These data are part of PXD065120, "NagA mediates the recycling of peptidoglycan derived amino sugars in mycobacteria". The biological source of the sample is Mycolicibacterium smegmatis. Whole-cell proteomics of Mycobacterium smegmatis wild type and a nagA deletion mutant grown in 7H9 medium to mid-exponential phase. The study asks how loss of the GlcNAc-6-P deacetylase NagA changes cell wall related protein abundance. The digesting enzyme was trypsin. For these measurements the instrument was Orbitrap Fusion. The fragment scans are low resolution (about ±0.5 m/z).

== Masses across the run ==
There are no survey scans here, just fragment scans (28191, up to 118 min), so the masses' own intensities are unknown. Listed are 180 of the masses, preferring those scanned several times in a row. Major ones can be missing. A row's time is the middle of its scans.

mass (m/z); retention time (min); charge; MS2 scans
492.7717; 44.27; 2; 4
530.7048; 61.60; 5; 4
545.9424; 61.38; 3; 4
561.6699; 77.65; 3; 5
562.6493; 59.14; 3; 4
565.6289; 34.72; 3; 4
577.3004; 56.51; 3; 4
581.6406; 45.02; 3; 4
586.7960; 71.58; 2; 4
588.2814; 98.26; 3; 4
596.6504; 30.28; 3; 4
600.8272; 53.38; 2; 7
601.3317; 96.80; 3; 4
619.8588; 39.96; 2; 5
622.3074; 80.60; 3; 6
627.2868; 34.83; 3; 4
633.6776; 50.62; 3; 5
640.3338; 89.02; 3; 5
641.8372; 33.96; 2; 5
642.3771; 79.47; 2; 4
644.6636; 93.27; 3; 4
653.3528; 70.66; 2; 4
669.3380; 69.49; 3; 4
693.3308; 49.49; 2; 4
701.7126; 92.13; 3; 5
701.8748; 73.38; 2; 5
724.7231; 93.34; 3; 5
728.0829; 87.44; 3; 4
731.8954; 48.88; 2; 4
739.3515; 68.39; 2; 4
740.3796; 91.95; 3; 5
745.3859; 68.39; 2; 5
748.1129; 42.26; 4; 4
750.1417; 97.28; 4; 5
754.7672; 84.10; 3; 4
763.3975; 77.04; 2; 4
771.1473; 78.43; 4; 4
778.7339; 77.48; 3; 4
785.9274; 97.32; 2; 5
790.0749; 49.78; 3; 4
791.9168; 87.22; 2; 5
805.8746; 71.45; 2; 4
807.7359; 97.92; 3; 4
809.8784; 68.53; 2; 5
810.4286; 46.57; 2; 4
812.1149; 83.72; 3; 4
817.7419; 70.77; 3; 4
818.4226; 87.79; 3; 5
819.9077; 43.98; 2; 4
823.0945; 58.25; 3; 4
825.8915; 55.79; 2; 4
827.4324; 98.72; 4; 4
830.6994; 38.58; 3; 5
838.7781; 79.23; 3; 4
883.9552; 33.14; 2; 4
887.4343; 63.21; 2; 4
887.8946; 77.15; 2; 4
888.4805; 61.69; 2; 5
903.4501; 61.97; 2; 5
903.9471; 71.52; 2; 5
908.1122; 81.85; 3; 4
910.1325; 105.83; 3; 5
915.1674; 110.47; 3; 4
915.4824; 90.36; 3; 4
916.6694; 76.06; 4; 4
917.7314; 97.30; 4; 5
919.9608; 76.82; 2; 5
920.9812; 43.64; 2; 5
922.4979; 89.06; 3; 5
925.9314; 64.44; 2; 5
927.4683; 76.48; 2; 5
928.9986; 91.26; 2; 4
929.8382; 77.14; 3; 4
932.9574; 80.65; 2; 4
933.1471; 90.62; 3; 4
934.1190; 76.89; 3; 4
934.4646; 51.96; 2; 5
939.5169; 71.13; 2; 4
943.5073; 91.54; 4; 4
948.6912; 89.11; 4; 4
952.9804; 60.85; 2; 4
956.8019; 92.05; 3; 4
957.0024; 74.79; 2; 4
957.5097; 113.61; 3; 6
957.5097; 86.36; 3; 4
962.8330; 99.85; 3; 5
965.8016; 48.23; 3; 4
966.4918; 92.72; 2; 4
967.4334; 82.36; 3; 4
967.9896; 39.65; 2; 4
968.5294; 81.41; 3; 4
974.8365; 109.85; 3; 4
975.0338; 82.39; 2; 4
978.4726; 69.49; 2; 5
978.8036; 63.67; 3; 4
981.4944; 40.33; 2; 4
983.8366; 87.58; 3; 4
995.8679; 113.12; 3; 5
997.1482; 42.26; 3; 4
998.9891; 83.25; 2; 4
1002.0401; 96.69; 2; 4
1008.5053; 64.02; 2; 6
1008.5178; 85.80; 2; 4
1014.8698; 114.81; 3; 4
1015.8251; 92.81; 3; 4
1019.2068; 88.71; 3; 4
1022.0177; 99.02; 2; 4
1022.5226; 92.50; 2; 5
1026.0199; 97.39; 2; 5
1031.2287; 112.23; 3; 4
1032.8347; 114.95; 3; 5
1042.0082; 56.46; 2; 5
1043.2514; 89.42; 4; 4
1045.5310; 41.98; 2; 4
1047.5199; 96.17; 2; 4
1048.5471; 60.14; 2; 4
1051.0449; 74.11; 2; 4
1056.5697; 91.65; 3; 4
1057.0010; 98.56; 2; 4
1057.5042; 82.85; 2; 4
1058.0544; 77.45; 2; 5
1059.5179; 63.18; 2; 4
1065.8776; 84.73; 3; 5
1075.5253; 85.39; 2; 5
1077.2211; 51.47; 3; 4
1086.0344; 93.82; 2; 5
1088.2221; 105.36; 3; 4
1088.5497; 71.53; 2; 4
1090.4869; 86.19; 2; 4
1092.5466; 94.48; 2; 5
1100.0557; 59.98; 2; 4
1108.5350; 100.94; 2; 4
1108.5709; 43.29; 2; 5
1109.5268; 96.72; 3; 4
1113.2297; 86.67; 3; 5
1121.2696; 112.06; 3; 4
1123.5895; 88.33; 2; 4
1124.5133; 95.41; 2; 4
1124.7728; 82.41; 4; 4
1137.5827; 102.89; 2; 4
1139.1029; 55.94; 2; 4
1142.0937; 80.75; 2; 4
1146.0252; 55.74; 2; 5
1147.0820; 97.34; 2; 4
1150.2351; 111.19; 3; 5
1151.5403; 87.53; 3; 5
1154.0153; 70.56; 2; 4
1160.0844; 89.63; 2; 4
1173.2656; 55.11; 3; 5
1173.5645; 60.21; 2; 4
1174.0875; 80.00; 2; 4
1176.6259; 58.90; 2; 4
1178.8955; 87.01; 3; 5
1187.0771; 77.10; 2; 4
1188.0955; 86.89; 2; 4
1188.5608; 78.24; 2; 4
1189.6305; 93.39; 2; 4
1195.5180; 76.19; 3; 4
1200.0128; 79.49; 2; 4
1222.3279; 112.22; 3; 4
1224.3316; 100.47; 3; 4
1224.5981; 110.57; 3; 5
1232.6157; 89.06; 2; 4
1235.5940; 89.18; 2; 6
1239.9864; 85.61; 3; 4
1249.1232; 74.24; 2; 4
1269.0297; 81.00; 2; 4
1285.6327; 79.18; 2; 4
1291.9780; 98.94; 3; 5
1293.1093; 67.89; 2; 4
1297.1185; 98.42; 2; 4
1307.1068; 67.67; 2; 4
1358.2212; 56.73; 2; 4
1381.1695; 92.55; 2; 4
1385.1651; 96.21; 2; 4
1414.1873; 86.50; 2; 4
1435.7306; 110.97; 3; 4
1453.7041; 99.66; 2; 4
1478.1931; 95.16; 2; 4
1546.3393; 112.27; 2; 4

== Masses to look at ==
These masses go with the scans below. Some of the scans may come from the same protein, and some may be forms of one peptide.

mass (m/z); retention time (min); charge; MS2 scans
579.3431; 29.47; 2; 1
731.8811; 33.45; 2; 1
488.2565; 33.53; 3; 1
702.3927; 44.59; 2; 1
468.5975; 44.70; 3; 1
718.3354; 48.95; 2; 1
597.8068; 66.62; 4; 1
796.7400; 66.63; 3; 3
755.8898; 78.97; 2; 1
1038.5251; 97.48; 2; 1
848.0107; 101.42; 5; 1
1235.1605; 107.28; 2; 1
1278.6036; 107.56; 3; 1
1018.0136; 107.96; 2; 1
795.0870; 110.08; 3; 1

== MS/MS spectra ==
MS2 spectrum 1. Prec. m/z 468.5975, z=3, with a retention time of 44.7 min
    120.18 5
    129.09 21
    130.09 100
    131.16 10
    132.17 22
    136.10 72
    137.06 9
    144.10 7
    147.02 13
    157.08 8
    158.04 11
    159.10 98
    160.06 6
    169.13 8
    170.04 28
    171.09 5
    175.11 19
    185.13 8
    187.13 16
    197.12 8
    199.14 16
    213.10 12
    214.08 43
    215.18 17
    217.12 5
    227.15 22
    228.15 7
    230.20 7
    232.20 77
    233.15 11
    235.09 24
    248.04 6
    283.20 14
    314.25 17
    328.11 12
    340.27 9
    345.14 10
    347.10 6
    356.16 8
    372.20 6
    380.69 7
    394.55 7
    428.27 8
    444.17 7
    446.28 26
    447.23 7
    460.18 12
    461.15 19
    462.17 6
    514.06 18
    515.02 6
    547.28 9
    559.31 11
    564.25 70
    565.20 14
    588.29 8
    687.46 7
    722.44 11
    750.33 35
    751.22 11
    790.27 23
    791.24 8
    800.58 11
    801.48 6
Labelled peaks: y1-H2O at 129.09, y1-NH3 at 130.09, immonium Y at 136.10, y1 at 147.02, y3(2+) at 175.11, a2 at 235.09, y2 at 248.04, y4-H2O at 428.27, y4 at 446.28, y4+i at 447.23, y9(2+) at 514.06, y5 at 559.31, y6 at 687.46, y7 at 800.58, y7+i at 801.48
What it could be:
  VYDPELKIPTTK, 99%

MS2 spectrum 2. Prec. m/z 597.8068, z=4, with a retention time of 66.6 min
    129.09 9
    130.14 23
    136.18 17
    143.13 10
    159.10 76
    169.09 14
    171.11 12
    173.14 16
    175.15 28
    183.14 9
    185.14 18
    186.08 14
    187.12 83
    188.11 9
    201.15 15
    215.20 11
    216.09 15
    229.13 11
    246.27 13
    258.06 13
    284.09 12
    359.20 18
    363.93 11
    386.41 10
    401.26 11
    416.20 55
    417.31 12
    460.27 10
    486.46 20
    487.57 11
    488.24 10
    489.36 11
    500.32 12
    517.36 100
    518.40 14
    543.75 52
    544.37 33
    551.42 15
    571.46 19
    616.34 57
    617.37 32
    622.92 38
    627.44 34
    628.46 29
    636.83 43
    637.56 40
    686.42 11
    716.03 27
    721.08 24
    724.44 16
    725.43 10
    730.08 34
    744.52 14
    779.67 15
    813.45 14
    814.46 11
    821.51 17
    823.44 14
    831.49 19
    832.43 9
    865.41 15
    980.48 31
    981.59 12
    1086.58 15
Labelled peaks: immonium W at 159.10, b2-H2O at 169.09, y1 at 175.15, b2 at 187.12, y2-NH3 at 229.13, y2 at 246.27, b3 at 284.09, y3 at 359.20, y4 at 416.20, y4+i at 417.31, y5-NH3 at 500.32, y5 at 517.36, y5+i at 518.40, b10(2+) at 543.75, y6 or y11(2+) at 616.34, b12(2+) at 636.83, b13-H2O(2+) at 721.08, b13(2+) at 730.08, y7 at 744.52, b14(2+) at 779.67, y8-H2O at 813.45, y8 at 831.49, y8+i at 832.43, b10 at 1086.58
What it could be:
  SVPVHVNSHEADWVSQVTGIAR, 99%

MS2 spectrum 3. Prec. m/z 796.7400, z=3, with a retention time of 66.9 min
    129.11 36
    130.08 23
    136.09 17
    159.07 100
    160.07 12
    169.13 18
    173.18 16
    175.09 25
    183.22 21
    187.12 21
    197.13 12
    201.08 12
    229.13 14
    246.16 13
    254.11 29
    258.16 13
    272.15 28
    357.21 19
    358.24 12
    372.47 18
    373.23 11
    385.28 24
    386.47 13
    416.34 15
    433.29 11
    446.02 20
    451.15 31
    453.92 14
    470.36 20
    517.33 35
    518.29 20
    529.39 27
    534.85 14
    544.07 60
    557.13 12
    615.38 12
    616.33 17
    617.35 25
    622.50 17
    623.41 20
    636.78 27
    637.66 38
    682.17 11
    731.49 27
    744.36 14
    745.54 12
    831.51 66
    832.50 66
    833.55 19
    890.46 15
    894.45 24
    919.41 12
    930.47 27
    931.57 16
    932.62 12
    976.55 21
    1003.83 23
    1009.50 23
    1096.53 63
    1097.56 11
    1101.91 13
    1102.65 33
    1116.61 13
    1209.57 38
Same neutral mass as scan 2, at another charge and at about the same time. Shared peaks include scan 2's b10(2+), b12(2+), y1, y2, y4, y5, y7 and y8.
Labelled peaks: immonium W at 159.07, b2-H2O at 169.13, y1 at 175.09, b2 at 187.12, y2-NH3 at 229.13, y2 at 246.16, y4 at 416.34, y5 at 517.33, b10(2+) at 544.07, y6 or y11(2+) at 616.33, b12(2+) at 636.78, y7 at 744.36, y8 at 831.51, y9 at 930.47, y9+i at 931.57, y18(2+) at 1003.83, y20(2+) at 1101.91, y10 at 1116.61
What it could be:
  SVPVHVNSHEADWVSQVTGIAR, 99%

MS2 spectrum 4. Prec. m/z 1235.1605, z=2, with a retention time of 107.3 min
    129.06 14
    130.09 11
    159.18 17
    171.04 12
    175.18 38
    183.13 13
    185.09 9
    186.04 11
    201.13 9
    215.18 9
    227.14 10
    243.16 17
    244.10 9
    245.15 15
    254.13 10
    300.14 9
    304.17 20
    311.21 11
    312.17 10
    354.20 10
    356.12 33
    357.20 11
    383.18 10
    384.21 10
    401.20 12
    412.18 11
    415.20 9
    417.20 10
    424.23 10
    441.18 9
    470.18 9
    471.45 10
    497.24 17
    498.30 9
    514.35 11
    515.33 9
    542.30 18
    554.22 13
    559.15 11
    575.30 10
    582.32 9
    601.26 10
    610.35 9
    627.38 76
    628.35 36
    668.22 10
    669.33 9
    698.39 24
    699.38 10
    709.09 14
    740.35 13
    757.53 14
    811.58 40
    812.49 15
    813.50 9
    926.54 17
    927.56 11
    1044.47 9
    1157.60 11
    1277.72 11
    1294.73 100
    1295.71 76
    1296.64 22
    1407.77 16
Labelled peaks: immonium W at 159.18, b2 at 171.04, y1 at 175.18, y2 at 304.17, b4 at 356.12, b4+i at 357.20, y3 at 417.20, a5 at 514.35, b5 at 542.30, b6-NH3 at 582.32, y5-NH3 at 610.35, y5 at 627.38, y5+i at 628.35, b7-H2O at 668.22, y6 at 698.39, y6+i at 699.38, b8-NH3 at 740.35, y7 at 811.58, y7+i at 812.49, y8 at 926.54, y8+i at 927.56, b11-H2O at 1044.47, b12-H2O at 1157.60, y12-NH3 at 1277.72, y12 at 1294.73, y12+i at 1295.71, y13 at 1407.77
What it could be:
  LGGQWGSAFGTLPTGLDLAPIIER, 99%

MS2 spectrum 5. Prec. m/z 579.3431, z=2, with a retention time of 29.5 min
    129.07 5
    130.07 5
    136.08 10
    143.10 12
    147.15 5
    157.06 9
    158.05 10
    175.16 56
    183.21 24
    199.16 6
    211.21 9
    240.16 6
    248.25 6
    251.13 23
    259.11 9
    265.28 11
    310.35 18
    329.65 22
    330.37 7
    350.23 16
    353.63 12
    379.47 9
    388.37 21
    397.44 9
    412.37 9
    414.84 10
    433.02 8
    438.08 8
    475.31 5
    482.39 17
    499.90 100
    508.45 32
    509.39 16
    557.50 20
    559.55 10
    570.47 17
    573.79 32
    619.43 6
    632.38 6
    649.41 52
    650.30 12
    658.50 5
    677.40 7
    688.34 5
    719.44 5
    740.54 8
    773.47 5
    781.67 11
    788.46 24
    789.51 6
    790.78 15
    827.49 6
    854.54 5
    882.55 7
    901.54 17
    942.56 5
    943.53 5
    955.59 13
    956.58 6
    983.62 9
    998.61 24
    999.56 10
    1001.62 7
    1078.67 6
Labelled peaks: immonium Y at 136.08, b2 at 143.10, y1-H2O at 157.06, y1-NH3 at 158.05, y1 at 175.16, b3 at 240.16, y2-NH3 at 259.11, y8(2+) at 508.45, b5 at 509.39, prec-H2O(2+) at 570.47, y5-NH3 at 632.38, y5 at 649.41, y5+i at 650.30, b7 at 719.44, y6-NH3 at 788.46, y6-NH3+i at 789.51, a8 at 854.54, b8 at 882.55, y7-NH3 at 901.54, a9 at 955.59, b9 at 983.62, y8-NH3 at 998.61, y8-NH3+i at 999.56
What it could be:
  AAPIRPLYTR, 99%

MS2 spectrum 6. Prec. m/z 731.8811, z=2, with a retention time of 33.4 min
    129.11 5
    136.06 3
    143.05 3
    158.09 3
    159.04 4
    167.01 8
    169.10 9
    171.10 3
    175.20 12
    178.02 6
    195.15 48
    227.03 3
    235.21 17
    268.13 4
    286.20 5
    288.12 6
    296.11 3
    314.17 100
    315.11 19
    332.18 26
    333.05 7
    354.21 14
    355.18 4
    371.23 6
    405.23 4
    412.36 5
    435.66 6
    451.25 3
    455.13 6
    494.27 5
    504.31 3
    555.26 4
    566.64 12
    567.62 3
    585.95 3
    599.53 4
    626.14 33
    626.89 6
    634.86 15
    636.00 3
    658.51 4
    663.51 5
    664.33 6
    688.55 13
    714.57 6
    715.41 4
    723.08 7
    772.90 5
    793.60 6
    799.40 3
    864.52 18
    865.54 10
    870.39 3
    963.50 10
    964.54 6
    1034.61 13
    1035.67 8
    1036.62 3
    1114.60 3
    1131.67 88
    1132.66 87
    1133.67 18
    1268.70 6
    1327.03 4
Labelled peaks: y1-NH3 at 158.09, y1 at 175.20, b2 at 195.15, b3-H2O at 314.17, b3 at 332.18, y11(2+) at 566.64, y12-H2O(2+) at 626.14, y12(2+) at 634.86, y13(2+) at 663.51, y6 at 664.33, prec-H2O(2+) at 723.08, y7 at 793.60, b8 at 799.40, y8 at 864.52, y8+i at 865.54, b9 at 870.39, y9 at 963.50, y9+i at 964.54, y10 at 1034.61, y10+i at 1035.67, y11-NH3 at 1114.60, y11 at 1131.67, y12 at 1268.70
What it could be:
  HGHPAVAEAFLASR, 99%

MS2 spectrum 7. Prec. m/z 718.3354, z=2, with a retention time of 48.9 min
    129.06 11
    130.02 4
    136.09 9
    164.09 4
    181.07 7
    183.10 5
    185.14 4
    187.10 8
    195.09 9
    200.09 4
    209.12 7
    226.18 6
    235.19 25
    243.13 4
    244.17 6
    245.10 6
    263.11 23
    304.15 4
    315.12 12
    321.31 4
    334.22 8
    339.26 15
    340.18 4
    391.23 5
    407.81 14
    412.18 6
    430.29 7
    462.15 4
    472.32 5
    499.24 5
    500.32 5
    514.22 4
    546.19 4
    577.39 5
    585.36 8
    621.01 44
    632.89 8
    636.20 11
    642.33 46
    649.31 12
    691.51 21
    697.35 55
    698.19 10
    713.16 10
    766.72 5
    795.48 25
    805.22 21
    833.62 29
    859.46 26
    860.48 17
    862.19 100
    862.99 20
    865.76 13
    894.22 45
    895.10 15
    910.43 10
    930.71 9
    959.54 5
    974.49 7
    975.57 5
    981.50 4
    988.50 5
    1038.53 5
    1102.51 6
Labelled peaks: a2 at 235.19, b2-H2O at 245.10, b2 at 263.11, y2-H2O at 304.15, b3 at 334.22, b4 at 391.23, y7(2+) at 430.29, b5 at 462.15, b6 at 577.39, y5 at 649.31, y7 at 859.46, y7+i at 860.48, y8 at 974.49, y8+i at 975.57, y10 at 1102.51
What it could be:
  DFAGADPIAQQM(ox)R, 90%

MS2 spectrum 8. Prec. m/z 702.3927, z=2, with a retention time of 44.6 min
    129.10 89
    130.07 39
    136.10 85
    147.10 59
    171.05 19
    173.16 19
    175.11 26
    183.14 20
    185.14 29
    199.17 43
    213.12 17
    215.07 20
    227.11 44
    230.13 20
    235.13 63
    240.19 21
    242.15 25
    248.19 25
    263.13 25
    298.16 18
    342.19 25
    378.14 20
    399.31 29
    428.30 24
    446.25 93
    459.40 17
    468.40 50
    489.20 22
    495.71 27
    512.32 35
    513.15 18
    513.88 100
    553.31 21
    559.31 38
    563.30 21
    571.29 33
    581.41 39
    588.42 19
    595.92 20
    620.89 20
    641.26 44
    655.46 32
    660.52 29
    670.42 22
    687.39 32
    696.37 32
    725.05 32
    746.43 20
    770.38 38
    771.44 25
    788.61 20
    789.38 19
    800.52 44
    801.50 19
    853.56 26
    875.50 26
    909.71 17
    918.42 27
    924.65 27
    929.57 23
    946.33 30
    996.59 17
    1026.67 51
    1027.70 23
Same neutral mass as scan 1, at another charge and at about the same time. Recurring here: that scan's y1, y2, y4, y5, y6, y7 and y9(2+).
Labelled peaks: y1-H2O at 129.10, immonium Y at 136.10, y1 at 147.10, y2-H2O at 230.13, a2 at 235.13, y2 at 248.19, b2 at 263.13, b3 at 378.14, y4 at 446.25, y9(2+) at 513.88, y5 at 559.31, y10(2+) at 571.29, y6-NH3 at 670.42, y6 at 687.39, y7 at 800.52, y7+i at 801.50, y8 at 929.57, y9 at 1026.67, y9+i at 1027.70
What it could be:
  VYDPELKIPTTK, 99%

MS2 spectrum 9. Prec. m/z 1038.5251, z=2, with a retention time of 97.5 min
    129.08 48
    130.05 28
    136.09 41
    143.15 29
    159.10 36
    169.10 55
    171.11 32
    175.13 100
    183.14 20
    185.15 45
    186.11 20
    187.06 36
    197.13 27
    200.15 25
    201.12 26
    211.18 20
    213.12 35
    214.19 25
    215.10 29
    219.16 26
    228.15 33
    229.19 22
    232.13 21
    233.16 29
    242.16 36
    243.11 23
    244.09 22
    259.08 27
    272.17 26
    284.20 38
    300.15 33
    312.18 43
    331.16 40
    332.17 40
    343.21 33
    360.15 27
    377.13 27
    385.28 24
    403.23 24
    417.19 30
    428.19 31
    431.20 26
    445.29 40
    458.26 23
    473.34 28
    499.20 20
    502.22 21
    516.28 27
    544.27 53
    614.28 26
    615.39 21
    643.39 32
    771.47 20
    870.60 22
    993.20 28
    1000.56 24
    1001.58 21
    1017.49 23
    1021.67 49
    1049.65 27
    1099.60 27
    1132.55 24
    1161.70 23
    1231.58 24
Labelled peaks: immonium W at 159.10, y1 at 175.13, a2 at 185.15, b2 at 213.12, b3 at 284.20, a4 at 403.23, b4 at 431.20, y4 at 502.22, a5 at 516.28, b5 at 544.27, y8-NH3 at 1000.56, y8 at 1017.49, y9 at 1132.55, y10 at 1231.58
What it could be:
  VLAM(ox)LAETVDTDLWQAQR, 99%

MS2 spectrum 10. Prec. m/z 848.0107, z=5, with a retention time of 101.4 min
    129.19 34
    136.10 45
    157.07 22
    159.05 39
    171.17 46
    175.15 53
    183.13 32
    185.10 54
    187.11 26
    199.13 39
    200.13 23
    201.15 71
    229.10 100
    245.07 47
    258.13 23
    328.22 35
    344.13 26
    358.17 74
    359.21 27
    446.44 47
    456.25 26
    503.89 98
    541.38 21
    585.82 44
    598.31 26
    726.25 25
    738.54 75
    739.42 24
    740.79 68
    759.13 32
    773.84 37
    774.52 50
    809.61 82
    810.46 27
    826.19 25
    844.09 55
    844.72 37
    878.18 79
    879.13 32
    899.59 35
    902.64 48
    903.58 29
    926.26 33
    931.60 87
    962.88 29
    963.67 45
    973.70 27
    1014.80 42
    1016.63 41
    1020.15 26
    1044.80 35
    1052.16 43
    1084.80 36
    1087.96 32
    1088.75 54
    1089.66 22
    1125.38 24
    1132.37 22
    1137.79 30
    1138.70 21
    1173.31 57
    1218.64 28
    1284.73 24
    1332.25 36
Labelled peaks: immonium Y at 136.10, y1-H2O at 157.07, immonium W at 159.05, y1 at 175.15, y3(2+) at 187.11, a2 at 201.15, b2 at 229.10, b3 at 358.17, y8(2+) at 446.44, y9(2+) at 503.89, b10(2+) at 598.31, y13(2+) at 738.54, y16(2+) at 878.18, y18(2+) or y27-H2O(3+) at 962.88, y28(3+) at 1014.80, y19(2+) at 1044.80, y20(2+) at 1087.96, y21(2+) at 1137.79, y22(2+) at 1173.31
What it could be:
  IDEVEYDPAYHELMSVAVSYGLHAAPWADDRPGAHVVR, 99%

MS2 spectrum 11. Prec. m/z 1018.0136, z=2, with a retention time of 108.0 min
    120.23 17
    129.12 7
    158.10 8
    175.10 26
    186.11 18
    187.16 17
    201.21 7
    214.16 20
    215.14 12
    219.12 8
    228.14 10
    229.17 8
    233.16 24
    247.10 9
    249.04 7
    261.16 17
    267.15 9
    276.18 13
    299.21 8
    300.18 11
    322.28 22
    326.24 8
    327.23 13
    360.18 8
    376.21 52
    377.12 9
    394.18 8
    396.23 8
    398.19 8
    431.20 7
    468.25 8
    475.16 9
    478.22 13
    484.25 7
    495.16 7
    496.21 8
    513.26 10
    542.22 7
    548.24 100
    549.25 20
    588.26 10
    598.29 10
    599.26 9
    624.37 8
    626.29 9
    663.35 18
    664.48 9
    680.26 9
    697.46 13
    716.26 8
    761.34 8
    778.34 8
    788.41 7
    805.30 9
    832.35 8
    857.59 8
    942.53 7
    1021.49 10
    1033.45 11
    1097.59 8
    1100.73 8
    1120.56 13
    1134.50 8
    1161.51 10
Labelled peaks: y1-NH3 at 158.10, y1 at 175.10, a2 at 186.11, b2 at 214.16, a3 at 299.21, y2 at 322.28, b3 at 327.23, y3-NH3 at 376.21, y3-NH3+i at 377.12, b4 at 398.19, b5-H2O at 495.16, b5-NH3 at 496.21, b5 at 513.26, a6 at 598.29, b6 at 626.29, b7 at 697.46
What it could be:
  NVLADLAIEAEAATM(ox)LAM(ox)R, 99%

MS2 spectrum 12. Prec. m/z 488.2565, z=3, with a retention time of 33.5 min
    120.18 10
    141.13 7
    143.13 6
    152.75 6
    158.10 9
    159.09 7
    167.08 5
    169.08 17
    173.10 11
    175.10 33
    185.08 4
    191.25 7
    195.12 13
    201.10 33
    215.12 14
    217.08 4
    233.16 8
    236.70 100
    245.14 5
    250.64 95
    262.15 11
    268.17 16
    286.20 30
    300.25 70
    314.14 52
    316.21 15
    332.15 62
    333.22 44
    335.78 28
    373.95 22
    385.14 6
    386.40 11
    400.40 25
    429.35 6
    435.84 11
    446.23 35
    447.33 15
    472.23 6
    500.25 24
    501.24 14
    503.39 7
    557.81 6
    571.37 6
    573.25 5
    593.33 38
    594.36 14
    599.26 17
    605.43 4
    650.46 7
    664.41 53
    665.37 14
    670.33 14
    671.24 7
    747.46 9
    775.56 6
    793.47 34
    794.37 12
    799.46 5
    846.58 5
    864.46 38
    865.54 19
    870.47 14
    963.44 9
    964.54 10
The same neutral mass as scan 6, at another charge and at about the same time. The peaks in common include that scan's b3, b8, b9, y1, y6, y7, y8 and y9.
Labelled peaks: immonium F at 120.18, y1-NH3 at 158.10, y1 at 175.10, b2 at 195.12, b4(2+) at 215.12, y2-NH3 at 245.14, b5(2+) at 250.64, y2 at 262.15, b6(2+) at 300.25, b3-H2O at 314.14, y3-NH3 at 316.21, b3 at 332.15, y3 at 333.22, b7(2+) at 335.78, b8(2+) at 400.40, b9(2+) at 435.84, y4 at 446.23, a5 at 472.23, b5 at 500.25, a6 at 571.37, y5 at 593.33, y5+i at 594.36, b6 at 599.26, y6 at 664.41, y6+i at 665.37, b7 at 670.33, b7+i at 671.24, y7 at 793.47, y7+i at 794.37, b8 at 799.46, y8 at 864.46, y8+i at 865.54, b9 at 870.47, y9 at 963.44
What it could be:
  HGHPAVAEAFLASR, 99%

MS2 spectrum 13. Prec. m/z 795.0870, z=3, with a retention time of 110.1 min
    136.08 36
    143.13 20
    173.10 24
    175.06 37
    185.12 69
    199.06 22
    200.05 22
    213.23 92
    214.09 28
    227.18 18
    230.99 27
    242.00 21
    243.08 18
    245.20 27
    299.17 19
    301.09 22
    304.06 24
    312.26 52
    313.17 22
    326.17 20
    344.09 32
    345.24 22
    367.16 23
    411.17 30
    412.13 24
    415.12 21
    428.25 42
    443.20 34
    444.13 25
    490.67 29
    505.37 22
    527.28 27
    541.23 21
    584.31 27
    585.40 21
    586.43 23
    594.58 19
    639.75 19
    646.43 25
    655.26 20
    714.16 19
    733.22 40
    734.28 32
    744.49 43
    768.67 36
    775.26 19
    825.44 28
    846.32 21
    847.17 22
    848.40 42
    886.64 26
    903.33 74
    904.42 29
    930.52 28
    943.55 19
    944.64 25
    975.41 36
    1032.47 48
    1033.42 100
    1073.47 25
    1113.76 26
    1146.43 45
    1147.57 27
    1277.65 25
Labelled peaks: y1 at 175.06, b3-H2O at 326.17, b3 at 344.09, b4 at 415.12, y5-H2O at 541.23, y6 at 646.43, y7 at 775.26, y8 at 846.32, y9 at 903.33, y9+i at 904.42, y11 at 1073.47
What it could be:
  LDDAQAVLTAALQAVGAESVDVAR, 90%

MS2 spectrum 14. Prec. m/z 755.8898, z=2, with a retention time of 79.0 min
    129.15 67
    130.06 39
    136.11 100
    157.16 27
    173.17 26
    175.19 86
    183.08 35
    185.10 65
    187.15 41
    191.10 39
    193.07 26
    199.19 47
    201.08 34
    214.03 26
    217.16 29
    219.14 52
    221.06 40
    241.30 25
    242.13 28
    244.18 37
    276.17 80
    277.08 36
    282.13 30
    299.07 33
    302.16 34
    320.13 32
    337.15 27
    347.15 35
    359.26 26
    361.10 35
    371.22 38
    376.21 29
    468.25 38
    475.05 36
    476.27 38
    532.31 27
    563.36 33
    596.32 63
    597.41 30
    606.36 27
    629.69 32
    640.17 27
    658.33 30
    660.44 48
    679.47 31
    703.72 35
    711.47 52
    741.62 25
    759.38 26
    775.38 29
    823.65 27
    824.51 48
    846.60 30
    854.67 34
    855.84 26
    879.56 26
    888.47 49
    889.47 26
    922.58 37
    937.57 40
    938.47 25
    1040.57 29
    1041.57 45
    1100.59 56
Labelled peaks: immonium Y at 136.11, y1-H2O at 157.16, y1 at 175.19, a2 at 191.10, b2 at 219.14, b3 at 276.17, b4 at 347.15, y4 at 532.31, y5 at 660.44, y6 at 775.38, y7 at 888.47, y7+i at 889.47
What it could be:
  AFGAYLIDQPLM(ox)R, 99%

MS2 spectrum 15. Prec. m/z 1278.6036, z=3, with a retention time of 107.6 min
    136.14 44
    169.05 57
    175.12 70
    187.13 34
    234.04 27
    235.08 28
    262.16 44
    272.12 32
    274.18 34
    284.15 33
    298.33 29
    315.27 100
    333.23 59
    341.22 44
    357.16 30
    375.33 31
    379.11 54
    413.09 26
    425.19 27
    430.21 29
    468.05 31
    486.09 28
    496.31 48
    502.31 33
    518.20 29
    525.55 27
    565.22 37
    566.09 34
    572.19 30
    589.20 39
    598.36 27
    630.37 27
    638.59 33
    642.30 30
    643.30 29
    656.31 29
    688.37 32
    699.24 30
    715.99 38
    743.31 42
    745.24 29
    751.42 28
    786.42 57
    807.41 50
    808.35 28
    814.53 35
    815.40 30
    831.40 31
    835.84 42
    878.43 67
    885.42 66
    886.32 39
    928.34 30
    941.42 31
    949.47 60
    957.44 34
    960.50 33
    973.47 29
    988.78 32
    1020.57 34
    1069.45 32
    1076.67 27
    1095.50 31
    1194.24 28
Labelled peaks: immonium Y at 136.14, y1 at 175.12, b2 at 262.16, b3 at 333.23, y3 at 379.11, b4 at 496.31, y5 at 565.22, b14(2+) at 786.42, y7 at 807.41, y7+i at 808.35, b15(2+) at 835.84, y8 at 878.43, b16(2+) at 885.42, b8 at 928.34, y9 at 949.47, y10 at 1020.57, b20(2+) at 1076.67
What it could be:
  NFAYFIGDRETGEAVVVDPAYAADELAAALEADGM(ox)R, 90%

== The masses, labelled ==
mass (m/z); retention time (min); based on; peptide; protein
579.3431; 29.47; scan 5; AAPIRPLYTR; pyrH
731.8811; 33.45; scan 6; HGHPAVAEAFLASR; Acyl-CoA dehydrogenase (A0QS85)
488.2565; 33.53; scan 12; HGHPAVAEAFLASR; Acyl-CoA dehydrogenase (A0QS85)
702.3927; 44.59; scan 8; VYDPELKIPTTK; Acyl-CoA dehydrogenase (A0QS85)
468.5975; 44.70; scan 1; VYDPELKIPTTK; Acyl-CoA dehydrogenase (A0QS85)
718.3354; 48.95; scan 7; DFAGADPIAQQM(ox)R; Glyoxalase II, GloB (I7FXY9)
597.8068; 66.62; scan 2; SVPVHVNSHEADWVSQVTGIAR; Glyoxalase II, GloB (I7FXY9)
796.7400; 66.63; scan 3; SVPVHVNSHEADWVSQVTGIAR; Glyoxalase II, GloB (I7FXY9)
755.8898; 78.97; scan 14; AFGAYLIDQPLM(ox)R; Acyl-CoA dehydrogenase (A0QS85)
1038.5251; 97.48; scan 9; VLAM(ox)LAETVDTDLWQAQR; YhaN AAA domain-containing protein (A0R266)
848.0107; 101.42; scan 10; IDEVEYDPAYHELMSVAVSYGLHAAPWADDRPGAHVVR; Acyl-CoA dehydrogenase (A0QS85)
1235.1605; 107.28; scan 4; LGGQWGSAFGTLPTGLDLAPIIER; Acyl-CoA dehydrogenase (A0QS85)
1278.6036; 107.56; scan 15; NFAYFIGDRETGEAVVVDPAYAADELAAALEADGM(ox)R; Glyoxalase II, GloB (I7FXY9)
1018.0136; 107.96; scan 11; NVLADLAIEAEAATM(ox)LAM(ox)R; Acyl-CoA dehydrogenase (A0QS85)
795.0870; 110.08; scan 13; LDDAQAVLTAALQAVGAESVDVAR; YhaN AAA domain-containing protein (A0R266)

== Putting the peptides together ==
- Scans 1, 4, 6, 8, 10, 11, 12 and 14: 6 peptides of Acyl-CoA dehydrogenase (MSMEG_1387, A0QS85). These scans cover residues 86-123, 168-179, 330-361 and 509-546 of its 551 residues.
- Scans 2, 3, 7 and 15: 3 peptides of Glyoxalase II, GloB (MSMEI_1296, I7FXY9). These scans cover residues 24-72 and 106-127 of its 245 residues.
- Scans 9 and 13: 2 peptides of YhaN AAA domain-containing protein (MSMEG_5002, A0R266). These scans cover residues 117-134 and 476-499 of its 877 residues.